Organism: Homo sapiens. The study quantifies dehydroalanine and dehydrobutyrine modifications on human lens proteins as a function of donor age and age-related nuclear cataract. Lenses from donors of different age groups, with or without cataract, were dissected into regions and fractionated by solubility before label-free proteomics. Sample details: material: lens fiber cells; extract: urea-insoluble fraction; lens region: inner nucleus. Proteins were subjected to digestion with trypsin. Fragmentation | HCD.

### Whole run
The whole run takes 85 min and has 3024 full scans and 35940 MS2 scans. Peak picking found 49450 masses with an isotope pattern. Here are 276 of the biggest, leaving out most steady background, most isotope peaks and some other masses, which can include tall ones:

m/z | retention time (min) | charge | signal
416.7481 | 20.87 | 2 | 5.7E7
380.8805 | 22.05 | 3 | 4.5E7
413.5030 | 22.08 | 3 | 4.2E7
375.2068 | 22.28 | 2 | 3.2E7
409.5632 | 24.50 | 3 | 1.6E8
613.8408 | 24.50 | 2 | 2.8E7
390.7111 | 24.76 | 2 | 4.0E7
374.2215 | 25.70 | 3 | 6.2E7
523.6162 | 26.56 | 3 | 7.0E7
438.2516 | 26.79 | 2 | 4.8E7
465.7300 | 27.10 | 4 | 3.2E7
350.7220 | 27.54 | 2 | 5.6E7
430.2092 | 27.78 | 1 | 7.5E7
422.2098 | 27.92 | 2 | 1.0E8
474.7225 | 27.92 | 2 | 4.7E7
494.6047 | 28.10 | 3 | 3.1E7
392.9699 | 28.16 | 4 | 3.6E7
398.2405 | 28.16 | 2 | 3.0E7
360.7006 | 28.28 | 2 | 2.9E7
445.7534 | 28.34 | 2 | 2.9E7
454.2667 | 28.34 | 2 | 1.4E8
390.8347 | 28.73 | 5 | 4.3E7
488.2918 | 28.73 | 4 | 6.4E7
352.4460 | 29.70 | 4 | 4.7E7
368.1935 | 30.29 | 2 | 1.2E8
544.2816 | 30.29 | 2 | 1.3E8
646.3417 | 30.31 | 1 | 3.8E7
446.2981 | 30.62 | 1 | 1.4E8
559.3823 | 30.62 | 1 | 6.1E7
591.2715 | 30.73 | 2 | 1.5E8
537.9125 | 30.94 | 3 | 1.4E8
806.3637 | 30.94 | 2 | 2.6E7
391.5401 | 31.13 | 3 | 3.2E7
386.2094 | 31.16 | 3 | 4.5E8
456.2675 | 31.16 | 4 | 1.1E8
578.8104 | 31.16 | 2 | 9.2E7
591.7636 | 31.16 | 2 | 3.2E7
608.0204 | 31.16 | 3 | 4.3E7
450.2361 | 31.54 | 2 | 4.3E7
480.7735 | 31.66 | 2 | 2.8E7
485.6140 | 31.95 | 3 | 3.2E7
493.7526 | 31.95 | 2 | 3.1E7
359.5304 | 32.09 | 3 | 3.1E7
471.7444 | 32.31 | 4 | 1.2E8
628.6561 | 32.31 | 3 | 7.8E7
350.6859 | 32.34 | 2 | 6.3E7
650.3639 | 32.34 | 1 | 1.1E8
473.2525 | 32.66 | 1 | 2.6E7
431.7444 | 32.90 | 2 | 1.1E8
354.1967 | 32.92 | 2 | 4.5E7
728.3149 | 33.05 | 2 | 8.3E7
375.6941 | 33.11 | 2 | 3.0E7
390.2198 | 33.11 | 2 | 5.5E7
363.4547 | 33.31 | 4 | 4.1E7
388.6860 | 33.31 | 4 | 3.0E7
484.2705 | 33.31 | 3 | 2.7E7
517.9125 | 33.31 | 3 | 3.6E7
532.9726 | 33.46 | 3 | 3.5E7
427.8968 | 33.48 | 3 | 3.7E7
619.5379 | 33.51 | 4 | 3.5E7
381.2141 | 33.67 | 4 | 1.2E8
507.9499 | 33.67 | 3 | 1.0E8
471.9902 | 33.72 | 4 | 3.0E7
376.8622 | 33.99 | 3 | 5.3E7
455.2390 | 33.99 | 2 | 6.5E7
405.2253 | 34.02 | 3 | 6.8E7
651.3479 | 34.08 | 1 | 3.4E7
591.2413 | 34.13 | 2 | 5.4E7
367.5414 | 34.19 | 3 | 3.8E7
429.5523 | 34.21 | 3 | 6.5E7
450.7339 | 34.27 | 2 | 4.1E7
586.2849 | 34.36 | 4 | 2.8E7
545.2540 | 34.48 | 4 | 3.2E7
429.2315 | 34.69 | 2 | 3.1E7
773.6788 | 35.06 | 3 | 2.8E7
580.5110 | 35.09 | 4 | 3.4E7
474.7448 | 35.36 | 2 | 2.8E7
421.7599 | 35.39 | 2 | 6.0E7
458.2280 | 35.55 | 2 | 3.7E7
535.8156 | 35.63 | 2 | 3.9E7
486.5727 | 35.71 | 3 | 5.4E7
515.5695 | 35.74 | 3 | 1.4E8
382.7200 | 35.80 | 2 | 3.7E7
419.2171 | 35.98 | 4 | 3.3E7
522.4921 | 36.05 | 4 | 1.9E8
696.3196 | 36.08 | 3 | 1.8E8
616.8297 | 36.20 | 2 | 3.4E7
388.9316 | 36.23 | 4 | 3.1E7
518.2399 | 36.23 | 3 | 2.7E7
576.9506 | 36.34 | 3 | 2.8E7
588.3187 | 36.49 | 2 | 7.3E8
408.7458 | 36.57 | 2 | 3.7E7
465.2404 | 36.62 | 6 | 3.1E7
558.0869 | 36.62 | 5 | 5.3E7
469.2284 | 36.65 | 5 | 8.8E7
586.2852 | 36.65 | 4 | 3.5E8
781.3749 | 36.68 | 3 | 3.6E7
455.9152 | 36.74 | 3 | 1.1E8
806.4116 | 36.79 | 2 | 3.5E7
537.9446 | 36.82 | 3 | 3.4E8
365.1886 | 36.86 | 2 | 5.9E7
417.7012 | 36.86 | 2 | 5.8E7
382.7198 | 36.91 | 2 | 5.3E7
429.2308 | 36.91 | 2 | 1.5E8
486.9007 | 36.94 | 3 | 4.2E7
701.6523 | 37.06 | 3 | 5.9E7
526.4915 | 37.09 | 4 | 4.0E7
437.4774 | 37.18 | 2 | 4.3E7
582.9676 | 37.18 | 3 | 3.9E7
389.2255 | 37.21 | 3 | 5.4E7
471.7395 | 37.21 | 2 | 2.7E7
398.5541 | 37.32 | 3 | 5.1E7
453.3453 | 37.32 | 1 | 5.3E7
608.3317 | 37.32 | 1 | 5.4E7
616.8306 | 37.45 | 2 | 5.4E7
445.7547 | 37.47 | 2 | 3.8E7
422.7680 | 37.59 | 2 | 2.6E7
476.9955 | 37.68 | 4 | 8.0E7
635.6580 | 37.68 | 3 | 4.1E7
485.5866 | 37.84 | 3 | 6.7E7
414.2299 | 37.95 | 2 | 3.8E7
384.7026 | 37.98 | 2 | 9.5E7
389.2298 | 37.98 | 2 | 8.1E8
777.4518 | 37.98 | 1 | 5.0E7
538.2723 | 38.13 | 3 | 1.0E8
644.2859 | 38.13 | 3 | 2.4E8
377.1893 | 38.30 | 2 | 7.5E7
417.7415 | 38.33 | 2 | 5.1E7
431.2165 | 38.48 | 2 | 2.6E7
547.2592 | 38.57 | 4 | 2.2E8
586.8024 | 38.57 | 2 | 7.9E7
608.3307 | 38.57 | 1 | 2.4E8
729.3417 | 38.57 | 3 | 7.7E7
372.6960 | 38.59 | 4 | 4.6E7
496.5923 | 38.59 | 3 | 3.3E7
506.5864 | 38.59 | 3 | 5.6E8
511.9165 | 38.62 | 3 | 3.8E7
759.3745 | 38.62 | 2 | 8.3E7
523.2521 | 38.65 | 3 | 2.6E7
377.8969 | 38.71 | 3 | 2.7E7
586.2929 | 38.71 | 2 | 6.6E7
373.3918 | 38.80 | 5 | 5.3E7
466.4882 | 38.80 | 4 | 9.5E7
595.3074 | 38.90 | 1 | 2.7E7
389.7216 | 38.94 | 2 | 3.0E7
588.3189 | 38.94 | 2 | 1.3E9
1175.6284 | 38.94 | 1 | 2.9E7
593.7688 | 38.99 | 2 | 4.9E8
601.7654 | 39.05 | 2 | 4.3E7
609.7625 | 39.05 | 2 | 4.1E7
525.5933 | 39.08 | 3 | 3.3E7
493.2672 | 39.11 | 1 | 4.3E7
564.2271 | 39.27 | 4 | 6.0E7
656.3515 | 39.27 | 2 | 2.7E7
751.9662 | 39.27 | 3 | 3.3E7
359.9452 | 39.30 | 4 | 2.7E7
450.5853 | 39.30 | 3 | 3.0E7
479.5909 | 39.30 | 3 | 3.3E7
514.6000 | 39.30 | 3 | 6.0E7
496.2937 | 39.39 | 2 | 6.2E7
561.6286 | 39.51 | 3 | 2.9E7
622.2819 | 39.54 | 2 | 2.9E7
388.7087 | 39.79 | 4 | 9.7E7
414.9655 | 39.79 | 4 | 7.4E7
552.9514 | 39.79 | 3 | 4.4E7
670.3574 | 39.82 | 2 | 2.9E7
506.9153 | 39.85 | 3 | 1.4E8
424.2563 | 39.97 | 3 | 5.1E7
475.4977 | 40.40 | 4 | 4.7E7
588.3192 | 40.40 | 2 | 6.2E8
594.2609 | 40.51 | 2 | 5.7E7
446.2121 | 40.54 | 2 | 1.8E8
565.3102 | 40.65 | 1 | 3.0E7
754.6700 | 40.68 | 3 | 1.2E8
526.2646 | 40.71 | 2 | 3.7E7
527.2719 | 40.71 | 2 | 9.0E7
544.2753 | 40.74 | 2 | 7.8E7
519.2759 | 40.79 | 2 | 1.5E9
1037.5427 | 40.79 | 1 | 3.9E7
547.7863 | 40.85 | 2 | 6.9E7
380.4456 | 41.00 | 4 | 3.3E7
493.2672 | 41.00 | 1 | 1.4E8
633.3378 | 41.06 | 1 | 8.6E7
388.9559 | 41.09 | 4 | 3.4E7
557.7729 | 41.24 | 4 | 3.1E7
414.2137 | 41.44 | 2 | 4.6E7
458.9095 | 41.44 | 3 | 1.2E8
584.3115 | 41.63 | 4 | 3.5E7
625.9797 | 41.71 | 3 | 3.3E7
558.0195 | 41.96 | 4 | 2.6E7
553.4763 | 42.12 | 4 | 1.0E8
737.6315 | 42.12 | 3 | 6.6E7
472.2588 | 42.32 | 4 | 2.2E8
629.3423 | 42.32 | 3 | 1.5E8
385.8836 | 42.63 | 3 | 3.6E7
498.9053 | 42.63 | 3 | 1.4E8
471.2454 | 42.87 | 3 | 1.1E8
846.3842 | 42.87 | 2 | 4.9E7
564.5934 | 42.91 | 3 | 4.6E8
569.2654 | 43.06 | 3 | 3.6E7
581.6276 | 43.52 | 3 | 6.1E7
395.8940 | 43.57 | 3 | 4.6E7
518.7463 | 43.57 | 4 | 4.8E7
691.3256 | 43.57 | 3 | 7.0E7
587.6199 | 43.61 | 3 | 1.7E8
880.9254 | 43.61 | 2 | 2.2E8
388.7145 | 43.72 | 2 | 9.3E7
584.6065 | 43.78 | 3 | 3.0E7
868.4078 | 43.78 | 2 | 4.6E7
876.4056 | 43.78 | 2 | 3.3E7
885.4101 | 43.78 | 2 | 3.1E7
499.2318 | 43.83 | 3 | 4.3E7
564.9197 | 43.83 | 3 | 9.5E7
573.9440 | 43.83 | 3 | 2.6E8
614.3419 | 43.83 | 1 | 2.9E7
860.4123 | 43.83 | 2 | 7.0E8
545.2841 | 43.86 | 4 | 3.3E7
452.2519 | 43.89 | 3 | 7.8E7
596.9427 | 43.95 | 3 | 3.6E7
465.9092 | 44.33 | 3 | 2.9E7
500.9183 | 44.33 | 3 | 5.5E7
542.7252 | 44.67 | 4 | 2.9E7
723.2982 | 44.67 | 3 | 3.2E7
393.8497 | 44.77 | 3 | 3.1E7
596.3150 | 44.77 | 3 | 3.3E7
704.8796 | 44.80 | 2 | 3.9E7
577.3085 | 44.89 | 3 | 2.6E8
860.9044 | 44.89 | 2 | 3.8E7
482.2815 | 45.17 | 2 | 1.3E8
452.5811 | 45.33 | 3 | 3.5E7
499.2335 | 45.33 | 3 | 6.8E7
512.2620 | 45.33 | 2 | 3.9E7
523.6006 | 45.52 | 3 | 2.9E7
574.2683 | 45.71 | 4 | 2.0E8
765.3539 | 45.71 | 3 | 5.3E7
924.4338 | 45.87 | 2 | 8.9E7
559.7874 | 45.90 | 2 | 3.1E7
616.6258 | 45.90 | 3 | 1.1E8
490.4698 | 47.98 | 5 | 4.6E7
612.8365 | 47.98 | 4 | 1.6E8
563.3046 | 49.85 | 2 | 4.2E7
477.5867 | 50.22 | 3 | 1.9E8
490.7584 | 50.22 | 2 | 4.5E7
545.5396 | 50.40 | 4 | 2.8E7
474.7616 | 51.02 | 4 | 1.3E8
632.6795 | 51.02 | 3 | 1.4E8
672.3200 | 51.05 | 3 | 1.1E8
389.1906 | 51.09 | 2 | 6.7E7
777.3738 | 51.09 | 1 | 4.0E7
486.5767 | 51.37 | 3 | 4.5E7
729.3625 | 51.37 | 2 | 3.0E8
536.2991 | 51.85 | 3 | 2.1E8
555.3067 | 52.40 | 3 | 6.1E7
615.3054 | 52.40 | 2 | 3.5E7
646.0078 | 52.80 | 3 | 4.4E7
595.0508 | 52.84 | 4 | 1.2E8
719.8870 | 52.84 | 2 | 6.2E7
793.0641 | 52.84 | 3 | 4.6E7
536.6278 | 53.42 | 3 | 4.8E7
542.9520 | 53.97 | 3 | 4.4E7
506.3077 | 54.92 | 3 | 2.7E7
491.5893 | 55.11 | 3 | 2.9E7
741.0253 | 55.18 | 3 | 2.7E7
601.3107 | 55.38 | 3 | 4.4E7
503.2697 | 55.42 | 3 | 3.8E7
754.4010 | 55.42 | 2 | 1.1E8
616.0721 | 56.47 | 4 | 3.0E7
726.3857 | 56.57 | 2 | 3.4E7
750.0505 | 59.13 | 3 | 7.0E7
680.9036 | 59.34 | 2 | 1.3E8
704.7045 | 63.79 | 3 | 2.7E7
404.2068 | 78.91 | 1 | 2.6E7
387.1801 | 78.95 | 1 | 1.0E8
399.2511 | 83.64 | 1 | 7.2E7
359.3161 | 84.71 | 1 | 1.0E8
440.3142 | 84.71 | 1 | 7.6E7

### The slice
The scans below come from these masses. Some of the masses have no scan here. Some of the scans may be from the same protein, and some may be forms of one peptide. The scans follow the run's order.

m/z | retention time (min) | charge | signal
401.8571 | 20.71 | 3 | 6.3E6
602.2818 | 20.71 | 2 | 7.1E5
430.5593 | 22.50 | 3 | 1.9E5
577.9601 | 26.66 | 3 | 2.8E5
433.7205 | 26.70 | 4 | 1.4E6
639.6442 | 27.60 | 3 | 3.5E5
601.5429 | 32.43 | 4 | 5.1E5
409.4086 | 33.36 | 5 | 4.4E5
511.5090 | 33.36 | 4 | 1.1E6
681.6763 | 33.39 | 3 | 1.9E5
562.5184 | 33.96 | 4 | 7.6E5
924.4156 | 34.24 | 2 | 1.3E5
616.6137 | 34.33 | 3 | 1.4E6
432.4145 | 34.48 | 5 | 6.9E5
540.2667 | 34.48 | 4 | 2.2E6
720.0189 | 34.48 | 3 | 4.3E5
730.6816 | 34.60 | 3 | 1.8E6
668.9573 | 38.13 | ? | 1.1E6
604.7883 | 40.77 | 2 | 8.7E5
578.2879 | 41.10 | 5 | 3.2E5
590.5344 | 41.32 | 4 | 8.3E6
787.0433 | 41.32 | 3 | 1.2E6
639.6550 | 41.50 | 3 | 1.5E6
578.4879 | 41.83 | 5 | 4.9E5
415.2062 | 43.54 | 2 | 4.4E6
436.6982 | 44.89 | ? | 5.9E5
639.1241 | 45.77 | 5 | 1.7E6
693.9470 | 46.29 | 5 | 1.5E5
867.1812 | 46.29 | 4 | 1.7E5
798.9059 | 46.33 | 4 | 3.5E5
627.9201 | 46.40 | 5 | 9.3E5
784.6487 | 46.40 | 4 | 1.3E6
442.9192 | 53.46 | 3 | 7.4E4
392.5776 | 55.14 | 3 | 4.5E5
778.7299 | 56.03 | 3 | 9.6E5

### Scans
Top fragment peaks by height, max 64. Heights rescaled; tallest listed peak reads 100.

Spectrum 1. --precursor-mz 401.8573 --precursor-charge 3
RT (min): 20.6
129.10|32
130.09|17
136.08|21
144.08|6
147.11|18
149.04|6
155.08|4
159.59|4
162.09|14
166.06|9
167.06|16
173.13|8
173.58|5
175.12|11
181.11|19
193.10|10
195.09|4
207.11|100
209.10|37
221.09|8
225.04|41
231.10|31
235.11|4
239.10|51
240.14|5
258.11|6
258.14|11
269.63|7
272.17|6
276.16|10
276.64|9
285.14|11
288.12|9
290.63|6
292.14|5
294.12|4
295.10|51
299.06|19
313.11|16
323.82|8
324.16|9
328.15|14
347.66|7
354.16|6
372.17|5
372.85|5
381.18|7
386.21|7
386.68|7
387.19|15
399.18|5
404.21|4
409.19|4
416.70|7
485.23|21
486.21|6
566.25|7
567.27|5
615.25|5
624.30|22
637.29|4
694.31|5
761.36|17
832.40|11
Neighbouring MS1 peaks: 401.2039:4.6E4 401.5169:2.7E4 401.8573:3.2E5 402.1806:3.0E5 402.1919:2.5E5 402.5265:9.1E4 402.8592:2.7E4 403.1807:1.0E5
Fragment assignments: y_1-H2O (129.10); y_1-NH3 (130.09); Imm-Y (136.08); y_1 (147.11); a_2 (207.11); b_2 (235.11); y_2-H2O (258.14); y_2 (276.16); b_5++ (290.63); y_8+++ (323.82); y_8+++ iso1 (324.16); b_3-H2O (354.16); b_3 (372.17); y_9+++ (372.85); y_6++ (381.18); y_3-H2O (386.21); y_3-NH3 (387.19); y_3 (404.21); y_7++ (416.70); y_8++ (485.23); int. HGYQ (486.21); y_5 (624.30); b_6 (637.29); y_6 (761.36); y_7 (832.40)
Potential peptides:
- SFHAHGYQEK (confidence 0.99)
From: Beta-crystallin B2 (CRYBB2, P43320)

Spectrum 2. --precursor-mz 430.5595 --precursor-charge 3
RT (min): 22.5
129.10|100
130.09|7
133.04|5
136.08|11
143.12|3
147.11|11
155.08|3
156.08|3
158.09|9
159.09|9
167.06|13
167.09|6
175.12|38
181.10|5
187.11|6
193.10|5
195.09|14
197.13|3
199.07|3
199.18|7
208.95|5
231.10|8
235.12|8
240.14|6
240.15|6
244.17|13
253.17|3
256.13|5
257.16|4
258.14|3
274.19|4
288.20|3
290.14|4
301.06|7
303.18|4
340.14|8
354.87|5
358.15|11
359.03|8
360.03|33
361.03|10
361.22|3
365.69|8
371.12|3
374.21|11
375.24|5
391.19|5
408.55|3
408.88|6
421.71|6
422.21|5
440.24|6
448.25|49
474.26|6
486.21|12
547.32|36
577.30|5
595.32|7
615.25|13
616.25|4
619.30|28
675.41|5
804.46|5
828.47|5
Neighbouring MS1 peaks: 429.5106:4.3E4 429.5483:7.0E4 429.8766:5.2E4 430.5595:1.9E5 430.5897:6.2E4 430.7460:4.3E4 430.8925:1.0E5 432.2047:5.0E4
Fragment assignments: Imm-Y (136.08); y_1-NH3 (158.09); a_2 (167.09); y_1 (175.12); b_2 (195.09); y_2-NH3 (257.16); y_2 (274.19); b_3-H2O (340.14); b_3 (358.15); y_3 (361.22); b_7++ (421.71); y_4 (448.25); b_4 (486.21); y_5 (547.32); b_5 (615.25); y_6 (675.41); y_7 (804.46)
Potential peptides:
- HGYQEKVSSVR (confidence 0.99)
From: Beta-crystallin B2 (CRYBB2, P43320)

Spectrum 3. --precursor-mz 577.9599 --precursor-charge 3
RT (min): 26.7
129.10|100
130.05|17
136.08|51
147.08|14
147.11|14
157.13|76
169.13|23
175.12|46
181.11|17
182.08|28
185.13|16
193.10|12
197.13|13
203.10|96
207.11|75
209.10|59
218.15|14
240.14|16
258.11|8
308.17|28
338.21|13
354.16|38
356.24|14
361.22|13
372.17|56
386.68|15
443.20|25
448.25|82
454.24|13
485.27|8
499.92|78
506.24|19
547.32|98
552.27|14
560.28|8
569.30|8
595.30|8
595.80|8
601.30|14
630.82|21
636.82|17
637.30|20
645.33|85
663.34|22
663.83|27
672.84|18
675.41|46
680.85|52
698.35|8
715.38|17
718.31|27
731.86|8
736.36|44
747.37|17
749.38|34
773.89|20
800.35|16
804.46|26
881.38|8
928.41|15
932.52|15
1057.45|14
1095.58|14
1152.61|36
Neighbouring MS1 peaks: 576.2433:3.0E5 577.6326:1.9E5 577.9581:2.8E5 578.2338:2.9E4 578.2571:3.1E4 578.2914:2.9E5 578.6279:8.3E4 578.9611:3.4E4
Against scan 2, this peptide measures about 442.20 Da heavier. Shared peaks include scan 2's y_1, y_3, y_4, y_5, y_6 and y_7. Moved by the same mass: scan 2's b_3 to 800.35 (b_7 here), b_4 to 928.41 (b_8 here), b_5 to 1057.45 (b_9 here).
Fragment assignments: Imm-Y (136.08); y_1 (175.12); int. HA-CO (181.11); a_2 (207.11); int. HA (209.10); int. QE (258.11); y_6++ (338.21); b_3-H2O (354.16); y_3 (361.22); b_3 (372.17); b_4 (443.20); y_4 (448.25); y_12+++ (454.24); y_13+++ (499.92); y_5 (547.32); y_11-NH3++ (636.82); y_11++ (645.33); y_6 (675.41); y_12++ (680.85); y_13++ (749.38); b_7 (800.35); y_7 (804.46); b_8 (928.41); y_8 (932.52); b_9 (1057.45); y_9 (1095.58); y_10 (1152.61)
Potential peptides:
- SFHAHGYQEKVSSVR (confidence 0.99)
From: Beta-crystallin B2 (CRYBB2, P43320)

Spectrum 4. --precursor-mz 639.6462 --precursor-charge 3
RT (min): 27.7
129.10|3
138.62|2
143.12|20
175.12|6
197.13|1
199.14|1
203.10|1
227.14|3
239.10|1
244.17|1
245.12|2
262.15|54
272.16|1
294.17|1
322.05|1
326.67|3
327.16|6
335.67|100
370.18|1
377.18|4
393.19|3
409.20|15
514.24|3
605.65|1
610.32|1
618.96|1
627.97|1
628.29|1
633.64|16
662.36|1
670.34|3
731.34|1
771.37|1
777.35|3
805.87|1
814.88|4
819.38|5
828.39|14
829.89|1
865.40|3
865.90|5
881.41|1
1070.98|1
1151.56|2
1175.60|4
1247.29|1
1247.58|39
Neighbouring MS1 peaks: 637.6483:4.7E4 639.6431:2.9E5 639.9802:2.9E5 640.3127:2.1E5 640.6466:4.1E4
Fragment assignments: none made
Potential peptides: unknown

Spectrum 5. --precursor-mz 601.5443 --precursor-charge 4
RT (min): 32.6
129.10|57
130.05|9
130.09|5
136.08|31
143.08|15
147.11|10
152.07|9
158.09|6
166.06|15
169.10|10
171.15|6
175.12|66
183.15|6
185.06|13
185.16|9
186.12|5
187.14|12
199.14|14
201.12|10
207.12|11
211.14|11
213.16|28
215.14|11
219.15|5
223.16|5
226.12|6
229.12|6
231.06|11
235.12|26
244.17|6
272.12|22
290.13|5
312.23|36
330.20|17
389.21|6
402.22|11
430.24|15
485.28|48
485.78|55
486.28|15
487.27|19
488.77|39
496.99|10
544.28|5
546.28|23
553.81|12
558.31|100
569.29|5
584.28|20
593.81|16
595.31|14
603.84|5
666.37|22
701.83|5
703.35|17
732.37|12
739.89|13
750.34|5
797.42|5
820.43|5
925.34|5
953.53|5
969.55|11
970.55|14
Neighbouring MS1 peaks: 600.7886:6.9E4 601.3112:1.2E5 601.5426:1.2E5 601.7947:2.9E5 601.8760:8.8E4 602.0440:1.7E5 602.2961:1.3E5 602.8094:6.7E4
Fragment assignments: Imm-Y (136.08); y_1-NH3 (158.09); y_1 (175.12); int. GAP (226.12); y_8++ (485.28); y_8++ iso1 (485.78); y_19++++ (544.28); y_9++ (553.81); y_10-NH3++ (593.81); y_12++ (666.37); y_13++ (739.89); y_14++ (797.42); b_8 (925.34); y_8 (969.55)
Potential peptides:
- (+57.02)-GDYKDSSDFGAPHPQVQSVRR (confidence 0.15)
- GDYK(+57.02)DSSDFGAPHPQVQSVRR (confidence 0.10)
- GD(+57.02)YKDSSDFGAPHPQVQSVRR (confidence 0.05)
- GDYKD(+57.02)SSDFGAPHPQVQSVRR (confidence 0.05)
- none of these (confidence 0.65)
From: Beta-crystallin B2 (CRYBB2, P43320), if the peptide is right

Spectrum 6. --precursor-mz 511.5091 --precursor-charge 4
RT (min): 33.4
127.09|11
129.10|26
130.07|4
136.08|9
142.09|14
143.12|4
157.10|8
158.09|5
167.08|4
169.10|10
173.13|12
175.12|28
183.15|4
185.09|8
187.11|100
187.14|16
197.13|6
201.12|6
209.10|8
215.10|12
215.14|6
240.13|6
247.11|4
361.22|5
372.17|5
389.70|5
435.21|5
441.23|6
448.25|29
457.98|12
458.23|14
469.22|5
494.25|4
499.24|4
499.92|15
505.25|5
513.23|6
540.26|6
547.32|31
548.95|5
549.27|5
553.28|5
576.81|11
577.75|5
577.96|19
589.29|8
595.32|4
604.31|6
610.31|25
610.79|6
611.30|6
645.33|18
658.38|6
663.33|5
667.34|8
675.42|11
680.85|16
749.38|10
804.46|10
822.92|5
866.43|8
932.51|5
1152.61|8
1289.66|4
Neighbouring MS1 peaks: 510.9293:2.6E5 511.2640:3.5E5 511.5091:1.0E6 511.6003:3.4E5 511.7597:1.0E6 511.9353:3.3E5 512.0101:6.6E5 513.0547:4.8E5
Relative to scan 3, the neutral mass is about 311.15 Da heavier. The peaks in common include scan 3's y_6, y_7, y_8, y_10, y_11++, y_12++, y_13++ and y_13+++.
Fragment assignments: Imm-Y (136.08); int. PS-CO (157.10); y_1-NH3 (158.09); int. PS-H2O (167.08); y_1 (175.12); int. PS (185.09); a_2 (187.11); int. VP (197.13); int. HA (209.10); b_2 (215.10); y_3 (361.22); int. SFH (372.17); y_4 (448.25); y_16++++ (457.98); y_16++++ iso1 (458.23); int. PSFH (469.22); y_13+++ (499.92); int. PSFHA (540.26); y_5 (547.32); y_14+++ (548.95); y_10++ (576.81); y_15+++ (577.96); y_16+++ (610.31); y_11++ (645.33); y_6 (675.42); y_12++ (680.85); y_13++ (749.38); y_7 (804.46); y_14++ (822.92); y_15++ (866.43); y_8 (932.51); y_10 (1152.61); y_11 (1289.66)
Potential peptides:
- DVPSFHAHGYQEKVSSVR (confidence 0.99)
From: Beta-crystallin B2 (CRYBB2, P43320)

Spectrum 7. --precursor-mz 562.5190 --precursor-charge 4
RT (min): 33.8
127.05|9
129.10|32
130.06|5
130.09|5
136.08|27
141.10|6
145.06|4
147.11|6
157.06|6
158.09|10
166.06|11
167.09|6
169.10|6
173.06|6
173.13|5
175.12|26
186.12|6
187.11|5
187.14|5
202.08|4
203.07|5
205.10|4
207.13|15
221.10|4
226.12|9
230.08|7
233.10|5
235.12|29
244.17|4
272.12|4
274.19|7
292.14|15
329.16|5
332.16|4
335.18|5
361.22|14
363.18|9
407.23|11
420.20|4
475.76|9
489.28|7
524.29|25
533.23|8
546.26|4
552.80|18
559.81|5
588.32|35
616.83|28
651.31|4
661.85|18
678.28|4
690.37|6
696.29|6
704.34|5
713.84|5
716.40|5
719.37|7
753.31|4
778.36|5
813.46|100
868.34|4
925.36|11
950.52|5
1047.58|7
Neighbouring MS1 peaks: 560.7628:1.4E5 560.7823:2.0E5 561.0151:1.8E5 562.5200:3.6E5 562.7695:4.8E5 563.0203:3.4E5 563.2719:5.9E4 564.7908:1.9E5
Fragment assignments: Imm-Y (136.08); int. AP-CO (141.10); y_1-NH3 (158.09); int. AP (169.10); y_1 (175.12); int. SV (187.11); a_2 (202.08); int. DS (203.07); int. FG (205.10); int. PH-CO (207.13); int. PQ (226.12); b_2 (230.08); int. PH (235.12); y_2 (274.19); y_3 (361.22); int. HPQ (363.18); y_7++ (407.23); y_8++ (475.76); y_4 (489.28); y_9++ (524.29); y_10++ (559.81); y_11++ (588.32); y_12++ (661.85); y_6 (716.40); y_13++ (719.37); y_7 (813.46); b_8 (925.36); y_8 (950.52); y_9 (1047.58)
Potential peptides:
- (+57.02)-GDYKDSSDFGAPHPQVQSVR (confidence 0.35)
- GDYK(+57.02)DSSDFGAPHPQVQSVR (confidence 0.15)
- GD(+57.02)YKDSSDFGAPHPQVQSVR (confidence 0.05)
- GDYKDSSD(+57.02)FGAPHPQVQSVR (confidence 0.05)
- none of these (confidence 0.40)
From: Beta-crystallin B2 (CRYBB2, P43320), if the peptide is right

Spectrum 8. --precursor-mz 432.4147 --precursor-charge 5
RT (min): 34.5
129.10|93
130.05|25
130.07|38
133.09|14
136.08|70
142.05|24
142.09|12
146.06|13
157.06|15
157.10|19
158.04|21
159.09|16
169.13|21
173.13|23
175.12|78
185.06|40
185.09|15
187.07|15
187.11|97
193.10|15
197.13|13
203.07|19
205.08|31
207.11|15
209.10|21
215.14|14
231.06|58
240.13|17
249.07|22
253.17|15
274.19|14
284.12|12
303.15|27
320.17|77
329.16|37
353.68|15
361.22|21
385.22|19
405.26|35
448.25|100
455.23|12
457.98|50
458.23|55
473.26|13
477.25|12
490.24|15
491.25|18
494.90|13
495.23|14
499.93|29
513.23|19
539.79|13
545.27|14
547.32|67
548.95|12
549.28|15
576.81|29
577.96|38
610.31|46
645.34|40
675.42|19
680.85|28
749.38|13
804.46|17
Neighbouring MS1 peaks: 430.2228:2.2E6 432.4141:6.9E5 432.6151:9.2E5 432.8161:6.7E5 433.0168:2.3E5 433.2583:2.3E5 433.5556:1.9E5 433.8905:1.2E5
Compared with scan 6, the neutral mass is about 115.03 Da heavier. Shared peaks include that scan's y_10++, y_11++, y_12++, y_13++, y_13+++, y_14+++, y_15+++ and y_16+++.
Fragment assignments: Imm-Y (136.08); y_1 (175.12); a_2 (203.07); b_2 (231.06); y_2 (274.19); y_3 (361.22); y_4 (448.25); y_13+++ (499.93); y_5 (547.32); y_14+++ (548.95); y_14+++ iso1 (549.28); y_10++ (576.81); y_15+++ (577.96); y_16+++ (610.31); y_11++ (645.34); y_6 (675.42); y_12++ (680.85); y_13++ (749.38); y_7 (804.46)
Potential peptides:
- DDVPSFHAHGYQEKVSSVR (confidence 0.99)
From: Beta-crystallin B2 (CRYBB2, P43320)

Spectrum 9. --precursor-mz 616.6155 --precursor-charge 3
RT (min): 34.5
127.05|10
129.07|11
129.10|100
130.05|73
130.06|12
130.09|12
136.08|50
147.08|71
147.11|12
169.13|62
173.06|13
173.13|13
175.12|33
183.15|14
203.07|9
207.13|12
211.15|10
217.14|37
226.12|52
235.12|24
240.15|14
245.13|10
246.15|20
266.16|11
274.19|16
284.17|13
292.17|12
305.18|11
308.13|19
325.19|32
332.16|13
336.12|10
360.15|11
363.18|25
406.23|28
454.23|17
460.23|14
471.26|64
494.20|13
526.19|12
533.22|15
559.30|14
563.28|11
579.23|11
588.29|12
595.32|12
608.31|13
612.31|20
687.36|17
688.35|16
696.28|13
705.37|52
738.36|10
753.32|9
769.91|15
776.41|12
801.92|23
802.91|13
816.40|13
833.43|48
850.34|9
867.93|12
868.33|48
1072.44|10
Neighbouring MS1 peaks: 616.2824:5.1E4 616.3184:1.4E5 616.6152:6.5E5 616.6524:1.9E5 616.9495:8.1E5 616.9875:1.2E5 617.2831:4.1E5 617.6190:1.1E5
Fragment assignments: y_1-H2O (129.07); y_1-NH3 (130.05); Imm-Y (136.08); y_1 (147.08); b_2 (173.06); int. DS (203.07); int. PQ (226.12); y_2 (246.15); int. YK (292.17); a_3 (308.13); int. PQV (325.19); b_3 (336.12); int. HPQ (363.18); y_4-NH3 (454.23); int. PHPQ (460.23); y_4 (471.26); int. PHPQV (559.30); b_5 (579.23); y_5 (608.31); y_6-NH3 (688.35); y_6 (705.37); b_7 (753.32); y_7 (776.41); y_8-NH3 (816.40); y_8 (833.43); b_8 (868.33); b_10 (1072.44)
Potential peptides:
- GDYKDSSDFGAPHPQVQ (confidence 0.99)
From: Beta-crystallin B2 (CRYBB2, P43320)

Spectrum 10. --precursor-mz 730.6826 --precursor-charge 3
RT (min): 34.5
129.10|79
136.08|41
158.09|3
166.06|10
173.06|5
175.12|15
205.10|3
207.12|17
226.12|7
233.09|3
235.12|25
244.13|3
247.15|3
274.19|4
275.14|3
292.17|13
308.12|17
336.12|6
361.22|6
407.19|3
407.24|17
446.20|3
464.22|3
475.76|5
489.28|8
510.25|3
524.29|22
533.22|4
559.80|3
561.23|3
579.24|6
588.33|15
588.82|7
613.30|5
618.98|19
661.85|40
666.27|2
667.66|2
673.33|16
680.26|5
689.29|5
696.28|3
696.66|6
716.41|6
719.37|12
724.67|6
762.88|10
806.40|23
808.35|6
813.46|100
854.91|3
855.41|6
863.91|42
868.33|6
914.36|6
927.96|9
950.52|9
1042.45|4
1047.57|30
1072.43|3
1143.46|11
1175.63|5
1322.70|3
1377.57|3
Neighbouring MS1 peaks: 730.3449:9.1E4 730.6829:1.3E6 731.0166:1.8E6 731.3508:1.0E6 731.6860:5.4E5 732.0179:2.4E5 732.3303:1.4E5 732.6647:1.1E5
Relative to scan 9, this peptide measures about 342.20 Da heavier. Shared peaks include scan 9's b_2, b_3, b_5, b_8 and b_10. Shifted by that mass: scan 9's y_1 to 489.28 (y_4 here), y_4 to 813.46 (y_7 here), y_5 to 950.52 (y_8 here), y_6 to 1047.57 (y_9 here), y_8 to 1175.63 (y_11 here).
Fragment assignments: Imm-Y (136.08); y_1-NH3 (158.09); b_2 (173.06); y_1 (175.12); int. FG (205.10); int. PH-CO (207.12); int. PQ (226.12); int. PH (235.12); int. KD (244.13); y_2 (274.19); int. YK (292.17); a_3 (308.12); b_3 (336.12); y_3 (361.22); int. DYK (407.19); y_7++ (407.24); b_4-H2O (446.20); b_4 (464.22); y_8++ (475.76); y_4 (489.28); y_9++ (524.29); y_10++ (559.80); b_5-H2O (561.23); b_5 (579.24); y_17+++ (618.98); y_12++ (661.85); b_6 (666.27); y_18+++ (673.33); b_13++ (689.29); y_6 (716.41); y_13++ (719.37); p-H2O+++ (724.67); y_14++ (762.88); y_15++ (806.40); y_7 (813.46); y_16-H2O++ (854.91); y_16-NH3++ (855.41); y_16++ (863.91); b_8 (868.33); y_17++ (927.96); y_8 (950.52); y_9 (1047.57); b_10 (1072.43); b_11 (1143.46); y_11 (1175.63); y_12 (1322.70); b_13 (1377.57)
Potential peptides:
- GDYKDSSDFGAPHPQVQSVR (confidence 0.99)
From: Beta-crystallin B2 (CRYBB2, P43320)

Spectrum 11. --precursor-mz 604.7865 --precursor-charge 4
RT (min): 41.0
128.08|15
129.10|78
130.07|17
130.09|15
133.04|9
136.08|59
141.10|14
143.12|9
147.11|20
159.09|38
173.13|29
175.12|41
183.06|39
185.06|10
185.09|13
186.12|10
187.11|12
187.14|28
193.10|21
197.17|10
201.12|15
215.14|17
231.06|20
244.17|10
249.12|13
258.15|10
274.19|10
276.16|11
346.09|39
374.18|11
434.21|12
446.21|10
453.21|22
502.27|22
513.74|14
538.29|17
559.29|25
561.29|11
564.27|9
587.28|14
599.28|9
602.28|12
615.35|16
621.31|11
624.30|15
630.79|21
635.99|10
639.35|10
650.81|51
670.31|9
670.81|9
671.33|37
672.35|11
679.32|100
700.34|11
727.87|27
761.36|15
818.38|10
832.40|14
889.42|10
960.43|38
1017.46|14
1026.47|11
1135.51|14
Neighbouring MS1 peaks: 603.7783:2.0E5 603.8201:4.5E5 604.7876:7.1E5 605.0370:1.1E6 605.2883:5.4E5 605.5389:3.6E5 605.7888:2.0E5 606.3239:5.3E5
Fragment assignments: none made
Potential peptides: not identified

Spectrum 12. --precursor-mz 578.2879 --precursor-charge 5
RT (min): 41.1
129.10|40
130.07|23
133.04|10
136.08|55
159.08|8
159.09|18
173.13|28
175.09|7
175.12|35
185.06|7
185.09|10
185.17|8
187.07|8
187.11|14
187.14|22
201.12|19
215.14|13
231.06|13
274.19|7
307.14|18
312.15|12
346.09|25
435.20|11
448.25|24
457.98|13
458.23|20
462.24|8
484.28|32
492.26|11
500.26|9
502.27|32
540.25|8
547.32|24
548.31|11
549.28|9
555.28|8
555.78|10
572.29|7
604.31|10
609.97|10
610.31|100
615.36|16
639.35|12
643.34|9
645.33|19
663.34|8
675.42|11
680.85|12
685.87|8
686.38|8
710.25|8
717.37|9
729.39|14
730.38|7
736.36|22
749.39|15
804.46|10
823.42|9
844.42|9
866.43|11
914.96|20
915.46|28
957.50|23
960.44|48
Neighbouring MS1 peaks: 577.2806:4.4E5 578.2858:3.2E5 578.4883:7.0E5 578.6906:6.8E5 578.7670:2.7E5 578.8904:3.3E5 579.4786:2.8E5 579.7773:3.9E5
Compared with scan 8, this peptide measures about 729.37 Da heavier. Recurring here: that scan's y_4, y_5, y_6, y_7, y_11++, y_12++, y_13++ and y_16+++. Shifted by that mass: scan 8's b_2 to 960.44 (b_8 here).
Fragment assignments: Imm-Y (136.08); y_1 (175.12); int. PS (185.09); int. VS (187.11); int. DD (231.06); y_2 (274.19); int. DVP (312.15); int. DDD (346.09); y_4 (448.25); b_4 (502.27); int. PSFHA (540.25); y_5 (547.32); y_16+++ (610.31); b_5 (615.36); y_17+++ (643.34); y_11++ (645.33); y_6 (675.42); y_12++ (680.85); b_6 (730.38); y_13++ (749.39); y_7 (804.46); y_15++ (866.43); y_16++ (914.96); y_16++ iso1 (915.46); b_8 (960.44)
Potential peptides:
- KMEIIDDDVPSFHAHGYQEKVSSVR (confidence 0.99)
From: Beta-crystallin B2 (CRYBB2, P43320)

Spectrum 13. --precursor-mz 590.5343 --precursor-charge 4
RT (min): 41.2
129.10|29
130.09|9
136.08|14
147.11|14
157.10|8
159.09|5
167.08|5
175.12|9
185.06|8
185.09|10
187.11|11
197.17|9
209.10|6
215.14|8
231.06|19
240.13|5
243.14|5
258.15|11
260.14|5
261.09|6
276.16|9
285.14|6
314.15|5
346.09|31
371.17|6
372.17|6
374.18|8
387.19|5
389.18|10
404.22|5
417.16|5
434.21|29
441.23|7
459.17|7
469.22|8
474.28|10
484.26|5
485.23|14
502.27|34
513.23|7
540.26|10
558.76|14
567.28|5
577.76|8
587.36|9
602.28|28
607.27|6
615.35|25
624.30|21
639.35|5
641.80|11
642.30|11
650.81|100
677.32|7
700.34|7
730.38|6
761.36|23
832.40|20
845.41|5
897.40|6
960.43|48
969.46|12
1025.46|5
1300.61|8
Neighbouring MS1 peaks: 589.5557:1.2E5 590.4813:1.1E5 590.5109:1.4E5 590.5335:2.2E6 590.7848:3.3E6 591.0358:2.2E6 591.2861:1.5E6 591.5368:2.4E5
Relative to scan 12, the neutral mass is about 528.30 Da lighter. Shared peaks include that scan's b_4, b_5, b_6 and b_8. Moved by the same mass, divided by the ion's charge: that scan's y_13++ to 485.23 (y_8++ here), y_15++ to 602.28 (y_10++ here), y_16++ to 650.81 (y_11++ here), y_16+++ to 434.21 (y_11+++ here).
Fragment assignments: y_1-H2O (129.10); y_1-NH3 (130.09); Imm-Y (136.08); y_1 (147.11); int. PS-CO (157.10); int. PS-H2O (167.08); int. PS (185.09); int. HA (209.10); int. EI-CO (215.14); int. DD (231.06); int. EI (243.14); y_2-H2O (258.15); b_2 (260.14); int. ME (261.09); y_2 (276.16); int. FH (285.14); int. DDD (346.09); b_3-H2O (371.17); int. SFH (372.17); int. MEI (374.18); y_3-NH3 (387.19); b_3 (389.18); y_3 (404.22); y_11+++ (434.21); int. IDDD (459.17); int. PSFH (469.22); a_4 (474.28); b_4-H2O (484.26); y_8++ (485.23); b_4 (502.27); int. PSFHA (540.26); y_9++ (558.76); y_4 (567.28); a_5 (587.36); y_10++ (602.28); y_5-NH3 (607.27); b_5 (615.35); y_5 (624.30); y_11-H2O++ (641.80); y_11-H2O++ iso1 (642.30); y_11++ (650.81); int. PSFHAH (677.32); y_12++ (700.34); b_6 (730.38); y_6 (761.36); y_7 (832.40); b_7 (845.41); b_8 (960.43); y_8 (969.46); y_11 (1300.61)
Potential peptides:
- KMEIIDDDVPSFHAHGYQEK (confidence 0.99)
From: Beta-crystallin B2 (CRYBB2, P43320)

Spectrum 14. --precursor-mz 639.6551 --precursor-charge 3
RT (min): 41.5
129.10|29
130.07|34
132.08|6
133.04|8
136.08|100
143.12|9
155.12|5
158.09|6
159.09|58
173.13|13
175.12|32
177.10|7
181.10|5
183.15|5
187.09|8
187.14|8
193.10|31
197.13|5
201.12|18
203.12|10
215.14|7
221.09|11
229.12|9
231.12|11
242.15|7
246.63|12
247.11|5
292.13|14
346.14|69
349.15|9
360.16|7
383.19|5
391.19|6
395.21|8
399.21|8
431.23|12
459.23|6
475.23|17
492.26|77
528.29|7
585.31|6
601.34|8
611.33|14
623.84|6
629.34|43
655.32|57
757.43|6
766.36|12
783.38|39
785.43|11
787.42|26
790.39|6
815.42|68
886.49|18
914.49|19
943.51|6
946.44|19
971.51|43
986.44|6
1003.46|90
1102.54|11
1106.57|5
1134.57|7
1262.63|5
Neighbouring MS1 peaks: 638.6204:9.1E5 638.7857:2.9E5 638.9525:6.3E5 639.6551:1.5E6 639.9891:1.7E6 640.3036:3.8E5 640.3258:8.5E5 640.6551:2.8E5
Fragment assignments: Imm-Y (136.08); y_1-NH3 (158.09); Imm-W (159.09); y_1 (175.12); int. GY-CO (193.10); int. GY (221.09); y_4++ (246.63); int. YQ (292.13); int. GYQ (349.15); y_3 (395.21); b_7-H2O++ (399.21); y_4-NH3 (475.23); y_4 (492.26); b_5 (528.29); a_6 (601.34); b_6-H2O (611.33); b_6 (629.34); y_5 (655.32); y_6-NH3 (766.36); y_6 (783.38); a_7 (787.42); b_14++ (790.39); b_7 (815.42); a_8 (886.49); b_8 (914.49); a_9 (943.51); y_7 (946.44); b_9 (971.51); y_8-NH3 (986.44); y_8 (1003.46); y_9 (1102.54); a_10 (1106.57); b_10 (1134.57); b_11 (1262.63)
Potential peptides:
- RVQSGTWVGYQYPGYR (confidence 0.99)
From: Beta-crystallin B2 (CRYBB2, P43320)

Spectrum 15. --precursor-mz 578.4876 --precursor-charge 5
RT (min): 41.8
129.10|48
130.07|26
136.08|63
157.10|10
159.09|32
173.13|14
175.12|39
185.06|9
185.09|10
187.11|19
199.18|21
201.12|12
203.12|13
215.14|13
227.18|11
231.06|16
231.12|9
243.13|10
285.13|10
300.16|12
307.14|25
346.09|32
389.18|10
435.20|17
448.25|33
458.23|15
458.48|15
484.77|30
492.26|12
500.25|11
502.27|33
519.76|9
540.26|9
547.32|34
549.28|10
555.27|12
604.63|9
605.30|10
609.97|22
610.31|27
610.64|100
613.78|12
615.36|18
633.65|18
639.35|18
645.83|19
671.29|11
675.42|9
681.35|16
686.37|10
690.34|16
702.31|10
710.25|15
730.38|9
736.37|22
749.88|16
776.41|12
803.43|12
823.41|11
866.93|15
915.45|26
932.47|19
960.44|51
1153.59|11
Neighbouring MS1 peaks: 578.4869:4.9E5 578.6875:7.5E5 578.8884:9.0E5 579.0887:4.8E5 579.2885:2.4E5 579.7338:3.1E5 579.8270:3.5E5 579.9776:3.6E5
Compared with scan 12, this peptide measures about 1.00 Da heavier. Recurring here: that scan's b_4, b_5, b_6, b_8, y_1, y_4, y_5 and y_6. Shifted by that mass, divided by the ion's charge: that scan's y_11++ to 645.83, y_12++ to 681.35, y_13++ to 749.88, y_15++ to 866.93, y_16++ to 915.45.
Fragment assignments: Imm-Y (136.08); int. PS-CO (157.10); y_1 (175.12); int. PS (185.09); int. VS (187.11); int. II-CO (199.18); int. EI-CO (215.14); int. II (227.18); int. DD (231.06); int. EI (243.13); int. FH (285.13); int. DDD (346.09); b_3 (389.18); y_4 (448.25); y_13+++ (500.25); b_4 (502.27); y_5 (547.32); y_14+++ (549.28); y_16+++ (610.64); b_11-NH3++ (613.78); b_5 (615.36); y_11++ (645.83); y_6 (675.42); y_12++ (681.35); b_6 (730.38); y_13++ (749.88); y_14++ (823.41); y_15++ (866.93); y_16++ (915.45); b_8 (960.44); y_10 (1153.59)
Potential peptides:
- KMEIIDDDVPSFHAHGYQ(+0.98)EKVSSVR (confidence 0.90)
From: Beta-crystallin B2 (CRYBB2, P43320)

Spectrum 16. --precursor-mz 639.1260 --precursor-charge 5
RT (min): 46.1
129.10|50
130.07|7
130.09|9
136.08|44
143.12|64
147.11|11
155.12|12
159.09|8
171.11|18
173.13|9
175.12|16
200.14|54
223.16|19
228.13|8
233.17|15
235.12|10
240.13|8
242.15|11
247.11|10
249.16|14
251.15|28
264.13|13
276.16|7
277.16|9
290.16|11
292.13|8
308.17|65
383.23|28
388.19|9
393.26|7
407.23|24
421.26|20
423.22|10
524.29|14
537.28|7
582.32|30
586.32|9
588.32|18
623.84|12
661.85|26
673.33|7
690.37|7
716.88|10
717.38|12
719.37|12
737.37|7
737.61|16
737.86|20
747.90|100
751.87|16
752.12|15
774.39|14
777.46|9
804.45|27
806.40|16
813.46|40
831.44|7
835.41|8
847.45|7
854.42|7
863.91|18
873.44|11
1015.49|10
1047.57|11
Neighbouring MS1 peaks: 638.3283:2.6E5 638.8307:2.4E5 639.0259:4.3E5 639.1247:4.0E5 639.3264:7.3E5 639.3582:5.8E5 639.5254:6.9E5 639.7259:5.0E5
Fragment assignments: Imm-Y (136.08); a_2 (143.12); b_2 (171.11); y_1 (175.12); y_7++ (407.23); y_9++ (524.29); y_11++ (588.32); y_12++ (661.85); y_18+++ (673.33); y_13++ (719.37); y_15++ (806.40); y_7 (813.46); y_22+++ (835.41); y_16++ (863.91); y_9 (1047.57)
Potential peptides:
- GLQYLLEK(+57.02)GDYKDSSDFGAPHPQVQSVR (confidence 0.15)
- GLQYLLEKGDYK(+57.02)DSSDFGAPHPQVQSVR (confidence 0.15)
- GLQYLLEKGD(+57.02)YKDSSDFGAPHPQVQSVR (confidence 0.05)
- none of these (confidence 0.65)
From: Beta-crystallin B2 (CRYBB2, P43320), if the peptide is right

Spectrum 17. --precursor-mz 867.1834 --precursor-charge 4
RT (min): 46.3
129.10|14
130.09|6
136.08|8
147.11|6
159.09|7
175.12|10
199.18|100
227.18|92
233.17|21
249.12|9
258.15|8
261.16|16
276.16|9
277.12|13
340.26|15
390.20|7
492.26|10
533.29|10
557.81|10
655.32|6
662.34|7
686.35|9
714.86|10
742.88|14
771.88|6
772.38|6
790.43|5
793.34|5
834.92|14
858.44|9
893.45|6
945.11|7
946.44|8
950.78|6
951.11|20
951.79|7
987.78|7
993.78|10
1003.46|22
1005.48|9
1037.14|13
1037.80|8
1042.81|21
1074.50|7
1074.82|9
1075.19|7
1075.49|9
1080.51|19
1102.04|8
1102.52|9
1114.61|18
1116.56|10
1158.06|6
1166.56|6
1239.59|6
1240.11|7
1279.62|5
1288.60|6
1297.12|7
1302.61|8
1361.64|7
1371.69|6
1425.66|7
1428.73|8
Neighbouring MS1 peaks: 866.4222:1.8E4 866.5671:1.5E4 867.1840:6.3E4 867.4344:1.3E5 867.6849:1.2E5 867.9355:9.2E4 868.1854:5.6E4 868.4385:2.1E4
Fragment assignments: y_1-H2O (129.10); y_1-NH3 (130.09); y_1 (147.11); a_2 (199.18); b_2 (227.18); int. IF-CO (233.17); int. FE-CO (249.12); y_2-H2O (258.15); int. IF (261.16); y_2 (276.16); int. FE (277.12); b_3 (340.26); int. IFE (390.20); y_5 (533.29); y_10++ (557.81); y_6 (662.34); y_12++ (686.35); y_13++ (714.86); b_13++ (772.38); y_7 (790.43); y_16++ (893.45); y_25+++ (950.78); y_25+++ iso1 (951.11); y_26+++ (993.78); y_18++ (1005.48); y_27+++ (1042.81); y_28+++ (1080.51); y_20++ (1102.52); y_10 (1114.61); b_9-H2O (1116.56); y_21-NH3++ (1158.06); y_21++ (1166.56); y_22++ (1240.11); y_23-NH3++ (1288.60); y_23++ (1297.12); y_24++ (1361.64); y_12 (1371.69); y_25++ (1425.66); y_13 (1428.73)
Potential peptides:
- IIIFEQENFQGHSHELN(+0.98)GPC(+57.02)PNLKETGVEK (confidence 0.90)
From: Beta-crystallin B2 (CRYBB2, P43320)

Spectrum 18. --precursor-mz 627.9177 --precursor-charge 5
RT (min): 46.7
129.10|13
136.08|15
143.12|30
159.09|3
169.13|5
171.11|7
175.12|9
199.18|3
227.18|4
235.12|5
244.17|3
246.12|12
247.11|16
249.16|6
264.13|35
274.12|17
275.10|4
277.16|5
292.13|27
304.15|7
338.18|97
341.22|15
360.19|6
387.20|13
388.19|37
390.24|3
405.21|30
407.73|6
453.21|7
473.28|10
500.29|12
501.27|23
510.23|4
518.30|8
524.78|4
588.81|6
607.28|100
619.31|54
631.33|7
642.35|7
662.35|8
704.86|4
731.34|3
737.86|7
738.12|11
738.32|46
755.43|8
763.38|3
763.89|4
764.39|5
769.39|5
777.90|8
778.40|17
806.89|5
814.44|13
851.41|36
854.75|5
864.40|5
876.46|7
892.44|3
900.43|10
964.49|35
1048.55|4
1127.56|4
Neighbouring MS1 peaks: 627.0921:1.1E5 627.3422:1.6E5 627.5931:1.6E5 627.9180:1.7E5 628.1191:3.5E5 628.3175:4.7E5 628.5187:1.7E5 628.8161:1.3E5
Fragment assignments: Imm-Y (136.08); a_2 (143.12); b_2 (171.11); y_1 (175.12); y_7++ (407.73); b_8++ (473.28); y_9++ (524.78); y_11++ (588.81); y_17+++ (619.31); y_12++ (662.35); y_14++ (763.38); y_14++ iso1 (763.89); y_14++ iso2 (764.39); y_15++ (806.89); y_7 (814.44); y_16++ (864.40); y_9 (1048.55)
Potential peptides:
- GLQYLLEKGDYKDSSDFGAPHPQVQ(+0.98)SVR (confidence 0.45)
- GLQYLLEKGDYKDSSDFGAPHPQ(+0.98)VQSVR (confidence 0.40)
- none of these (confidence 0.15)
From: Beta-crystallin B2 (CRYBB2, P43320)

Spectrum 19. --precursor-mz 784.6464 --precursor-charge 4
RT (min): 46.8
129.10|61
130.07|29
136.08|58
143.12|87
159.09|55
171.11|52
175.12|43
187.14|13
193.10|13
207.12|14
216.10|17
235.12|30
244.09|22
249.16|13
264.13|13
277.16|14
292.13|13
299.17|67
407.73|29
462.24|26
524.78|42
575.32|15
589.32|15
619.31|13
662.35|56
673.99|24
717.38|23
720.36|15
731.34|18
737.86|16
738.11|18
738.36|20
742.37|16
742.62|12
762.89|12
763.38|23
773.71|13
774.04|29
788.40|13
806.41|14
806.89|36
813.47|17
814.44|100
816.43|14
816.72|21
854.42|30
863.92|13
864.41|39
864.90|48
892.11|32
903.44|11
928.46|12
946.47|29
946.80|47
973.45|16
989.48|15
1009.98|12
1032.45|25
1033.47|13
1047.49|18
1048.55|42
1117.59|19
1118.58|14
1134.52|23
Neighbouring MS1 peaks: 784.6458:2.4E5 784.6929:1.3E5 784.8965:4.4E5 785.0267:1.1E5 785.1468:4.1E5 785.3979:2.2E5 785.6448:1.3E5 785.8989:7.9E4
Fragment assignments: Imm-Y (136.08); a_2 (143.12); b_2 (171.11); y_1 (175.12); int. PH-CO (207.12); int. PH (235.12); int. YL-CO (249.16); int. QY-CO (264.13); int. YL (277.16); int. QY (292.13); b_3 (299.17); y_7++ (407.73); b_4 (462.24); y_9++ (524.78); b_5 (575.32); y_17+++ (619.31); y_12++ (662.35); y_14++ (763.38); y_21+++ (773.71); y_21+++ iso1 (774.04); y_15++ (806.89); y_7 (814.44); y_22+++ (816.72); y_23+++ (854.42); y_16++ (864.41); y_16++ iso1 (864.90); y_24+++ (892.11); y_17++ (928.46); y_25+++ (946.47); y_18++ (1009.98); y_9 (1048.55); b_10 (1117.59)
Potential peptides:
- GLQYLLEKGDYKDSSDFGAPHPQVQ(+0.98)SVR (confidence 0.75)
- GLQYLLEKGDYKDSSDFGAPHPQ(+0.98)VQSVR (confidence 0.15)
From: Beta-crystallin B2 (CRYBB2, P43320)

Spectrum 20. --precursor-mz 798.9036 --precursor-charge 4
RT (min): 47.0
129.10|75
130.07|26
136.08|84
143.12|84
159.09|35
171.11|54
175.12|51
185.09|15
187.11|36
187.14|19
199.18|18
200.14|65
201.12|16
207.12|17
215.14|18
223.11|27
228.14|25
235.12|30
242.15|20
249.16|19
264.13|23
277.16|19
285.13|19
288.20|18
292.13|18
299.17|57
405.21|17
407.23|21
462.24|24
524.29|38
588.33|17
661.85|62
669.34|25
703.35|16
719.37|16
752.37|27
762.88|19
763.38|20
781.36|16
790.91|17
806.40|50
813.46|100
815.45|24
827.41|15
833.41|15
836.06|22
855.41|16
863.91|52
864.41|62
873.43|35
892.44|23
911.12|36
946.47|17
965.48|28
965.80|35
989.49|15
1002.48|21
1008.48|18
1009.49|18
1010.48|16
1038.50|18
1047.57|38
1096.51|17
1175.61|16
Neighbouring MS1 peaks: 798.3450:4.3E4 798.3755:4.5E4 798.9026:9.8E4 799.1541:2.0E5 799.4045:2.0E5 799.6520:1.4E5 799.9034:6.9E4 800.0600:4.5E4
Fragment assignments: Imm-Y (136.08); a_2 (143.12); b_2 (171.11); y_1 (175.12); int. SV (187.11); int. QV-CO (200.14); int. PH-CO (207.12); int. QV (228.14); int. PH (235.12); int. LQ (242.15); int. YL-CO (249.16); int. QY-CO (264.13); int. YL (277.16); int. QY (292.13); b_3 (299.17); int. LQY (405.21); y_7++ (407.23); b_4 (462.24); y_9++ (524.29); y_12++ (661.85); y_13++ (719.37); y_14++ (762.88); y_14++ iso1 (763.38); y_15++ (806.40); y_7 (813.46); y_16++ (863.91); y_16++ iso1 (864.41); y_23+++ (873.43); y_24+++ (911.12); y_25+++ (965.48); y_9 (1047.57); b_10 (1175.61)
Potential peptides:
- GLQYLLEK(+58.01)GDYKDSSDFGAPHPQVQSVR (confidence 0.35)
- GLQYLLEKGDYK(+58.01)DSSDFGAPHPQVQSVR (confidence 0.35)
- none of these (confidence 0.30)
From: Beta-crystallin B2 (CRYBB2, P43320), if the peptide is right

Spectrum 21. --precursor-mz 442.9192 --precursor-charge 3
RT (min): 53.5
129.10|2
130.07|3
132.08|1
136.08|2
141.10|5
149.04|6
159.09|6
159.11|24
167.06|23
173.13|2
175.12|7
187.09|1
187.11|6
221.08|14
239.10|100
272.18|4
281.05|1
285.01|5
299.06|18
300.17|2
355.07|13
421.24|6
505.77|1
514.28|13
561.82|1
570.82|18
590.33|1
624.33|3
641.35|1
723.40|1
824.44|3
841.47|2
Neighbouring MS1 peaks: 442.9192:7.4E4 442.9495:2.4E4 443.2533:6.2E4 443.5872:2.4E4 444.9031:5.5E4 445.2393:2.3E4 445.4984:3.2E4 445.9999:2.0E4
Fragment assignments: Imm-Y (136.08); Imm-W (159.09); a_2 (159.11); y_1 (175.12); b_2 (187.11); y_6++ (421.24); y_7++ (514.28); y_8-H2O++ (561.82); y_8++ (570.82); y_4-NH3 (624.33); y_4 (641.35); y_5-NH3 (723.40); y_6-NH3 (824.44); y_6 (841.47)
Potential peptides:
- SVLWTVFYRR (confidence 0.99)
From: Carbonic anhydrase 14 (CA14, Q9ULX7)

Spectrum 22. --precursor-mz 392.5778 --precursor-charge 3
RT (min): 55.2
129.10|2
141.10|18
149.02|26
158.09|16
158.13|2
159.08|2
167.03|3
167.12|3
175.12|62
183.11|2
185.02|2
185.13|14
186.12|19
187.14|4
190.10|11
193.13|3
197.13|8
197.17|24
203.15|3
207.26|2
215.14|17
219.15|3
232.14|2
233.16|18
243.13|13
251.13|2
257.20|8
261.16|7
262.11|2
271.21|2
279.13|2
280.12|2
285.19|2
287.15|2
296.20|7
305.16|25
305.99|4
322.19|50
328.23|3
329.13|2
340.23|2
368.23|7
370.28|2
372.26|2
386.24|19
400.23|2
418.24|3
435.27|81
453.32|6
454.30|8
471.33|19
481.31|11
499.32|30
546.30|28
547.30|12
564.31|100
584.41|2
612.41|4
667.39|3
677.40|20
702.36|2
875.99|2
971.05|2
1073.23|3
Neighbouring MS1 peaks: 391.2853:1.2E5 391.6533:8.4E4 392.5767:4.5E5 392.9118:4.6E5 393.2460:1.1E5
Fragment assignments: y_1-NH3 (158.09); a_1 (158.13); y_1 (175.12); b_1 (186.12); int. TI-CO (187.14); int. TI-H2O (197.13); int. TI (215.14); int. LF-CO (233.16); int. LE (243.13); a_2 (257.20); int. LF (261.16); b_2 (285.19); y_2-NH3 (305.16); y_2 (322.19); int. TIL (328.23); b_3-H2O (368.23); b_3 (386.24); y_3-NH3 (418.24); y_3 (435.27); a_4 (471.33); b_4-H2O (481.31); b_4 (499.32); y_4-H2O (546.30); y_4 (564.31); a_5 (584.41); b_5 (612.41); y_5 (677.40)
Potential peptides:
- (+57.02)-KVTILELFR (confidence 0.65)
- K(+57.02)VTILELFR (confidence 0.25)
From: Solute carrier family 2, facilitated glucose transporter member 1 (SLC2A1, P11166)

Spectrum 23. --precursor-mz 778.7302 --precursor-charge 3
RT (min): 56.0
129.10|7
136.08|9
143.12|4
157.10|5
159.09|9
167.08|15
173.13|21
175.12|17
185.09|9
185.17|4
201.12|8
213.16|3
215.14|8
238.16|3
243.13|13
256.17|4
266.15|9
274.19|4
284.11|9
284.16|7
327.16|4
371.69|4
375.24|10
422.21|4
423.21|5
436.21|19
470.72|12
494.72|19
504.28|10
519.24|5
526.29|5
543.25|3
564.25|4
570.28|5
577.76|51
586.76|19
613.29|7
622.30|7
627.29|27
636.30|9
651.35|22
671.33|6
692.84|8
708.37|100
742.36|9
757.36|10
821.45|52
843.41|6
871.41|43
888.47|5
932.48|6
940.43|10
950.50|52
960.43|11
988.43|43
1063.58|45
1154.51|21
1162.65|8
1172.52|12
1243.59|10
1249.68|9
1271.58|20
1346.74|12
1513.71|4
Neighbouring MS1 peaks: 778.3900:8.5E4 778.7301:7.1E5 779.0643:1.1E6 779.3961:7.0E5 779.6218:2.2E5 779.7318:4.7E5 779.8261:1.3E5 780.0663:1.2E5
Fragment assignments: none made
Potential peptides: no confident match

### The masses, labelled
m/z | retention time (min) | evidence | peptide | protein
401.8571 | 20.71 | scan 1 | SFHAHGYQEK | CRYBB2
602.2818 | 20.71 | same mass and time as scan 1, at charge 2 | SFHAHGYQEK | CRYBB2
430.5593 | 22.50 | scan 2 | HGYQEKVSSVR | CRYBB2
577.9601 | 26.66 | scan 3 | SFHAHGYQEKVSSVR | CRYBB2
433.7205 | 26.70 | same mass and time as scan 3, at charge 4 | SFHAHGYQEKVSSVR | CRYBB2
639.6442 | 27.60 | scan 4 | unassigned | -
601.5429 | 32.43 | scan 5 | (+57.02)-GDYKDSSDFGAPHPQVQSVRR (only a guess) | CRYBB2, if the peptide is right
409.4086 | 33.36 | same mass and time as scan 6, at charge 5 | DVPSFHAHGYQEKVSSVR | CRYBB2
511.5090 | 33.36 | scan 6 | DVPSFHAHGYQEKVSSVR | CRYBB2
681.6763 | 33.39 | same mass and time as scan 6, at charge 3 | DVPSFHAHGYQEKVSSVR | CRYBB2
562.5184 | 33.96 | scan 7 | (+57.02)-GDYKDSSDFGAPHPQVQSVR (only a guess) | CRYBB2, if the peptide is right
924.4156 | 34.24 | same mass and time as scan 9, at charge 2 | GDYKDSSDFGAPHPQVQ | CRYBB2
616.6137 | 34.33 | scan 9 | GDYKDSSDFGAPHPQVQ | CRYBB2
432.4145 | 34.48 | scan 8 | DDVPSFHAHGYQEKVSSVR | CRYBB2
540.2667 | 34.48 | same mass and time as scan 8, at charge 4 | DDVPSFHAHGYQEKVSSVR | CRYBB2
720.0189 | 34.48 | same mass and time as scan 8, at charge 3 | DDVPSFHAHGYQEKVSSVR | CRYBB2
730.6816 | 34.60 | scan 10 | GDYKDSSDFGAPHPQVQSVR | CRYBB2
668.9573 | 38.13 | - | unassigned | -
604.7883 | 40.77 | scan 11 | unassigned | -
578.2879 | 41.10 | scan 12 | KMEIIDDDVPSFHAHGYQEKVSSVR | CRYBB2
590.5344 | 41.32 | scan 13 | KMEIIDDDVPSFHAHGYQEK | CRYBB2
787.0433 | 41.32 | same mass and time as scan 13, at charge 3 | KMEIIDDDVPSFHAHGYQEK | CRYBB2
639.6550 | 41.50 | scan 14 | RVQSGTWVGYQYPGYR | CRYBB2
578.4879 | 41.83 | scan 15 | KMEIIDDDVPSFHAHGYQ(+0.98)EKVSSVR | CRYBB2
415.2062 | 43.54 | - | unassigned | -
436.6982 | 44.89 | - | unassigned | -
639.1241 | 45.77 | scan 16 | GLQYLLEK(+57.02)GDYKDSSDFGAPHPQVQSVR (only a guess) | CRYBB2, if the peptide is right
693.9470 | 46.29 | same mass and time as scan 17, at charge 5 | IIIFEQENFQGHSHELN(+0.98)GPC(+57.02)PNLKETGVEK | CRYBB2
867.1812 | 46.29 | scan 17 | IIIFEQENFQGHSHELN(+0.98)GPC(+57.02)PNLKETGVEK | CRYBB2
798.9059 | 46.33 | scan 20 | GLQYLLEK(+58.01)GDYKDSSDFGAPHPQVQSVR (only a guess) | CRYBB2, if the peptide is right
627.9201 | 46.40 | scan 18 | GLQYLLEKGDYKDSSDFGAPHPQVQ(+0.98)SVR (site uncertain) | CRYBB2
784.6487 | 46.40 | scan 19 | GLQYLLEKGDYKDSSDFGAPHPQVQ(+0.98)SVR (site uncertain) | CRYBB2
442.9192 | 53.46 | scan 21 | SVLWTVFYRR | CA14
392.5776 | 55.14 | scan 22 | (+57.02)-KVTILELFR (site uncertain) | SLC2A1
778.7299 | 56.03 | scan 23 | unassigned | -

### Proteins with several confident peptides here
- Scans 1, 2, 3, 6, 8, 9, 10, 12, 13, 14, 15, 17, 18 and 19: 12 peptides of Beta-crystallin B2 (CRYBB2, P43320). These scans cover residues 19-48 and 121-188 of its 205 residues. Scans 5, 7, 16 and 20 may belong here too.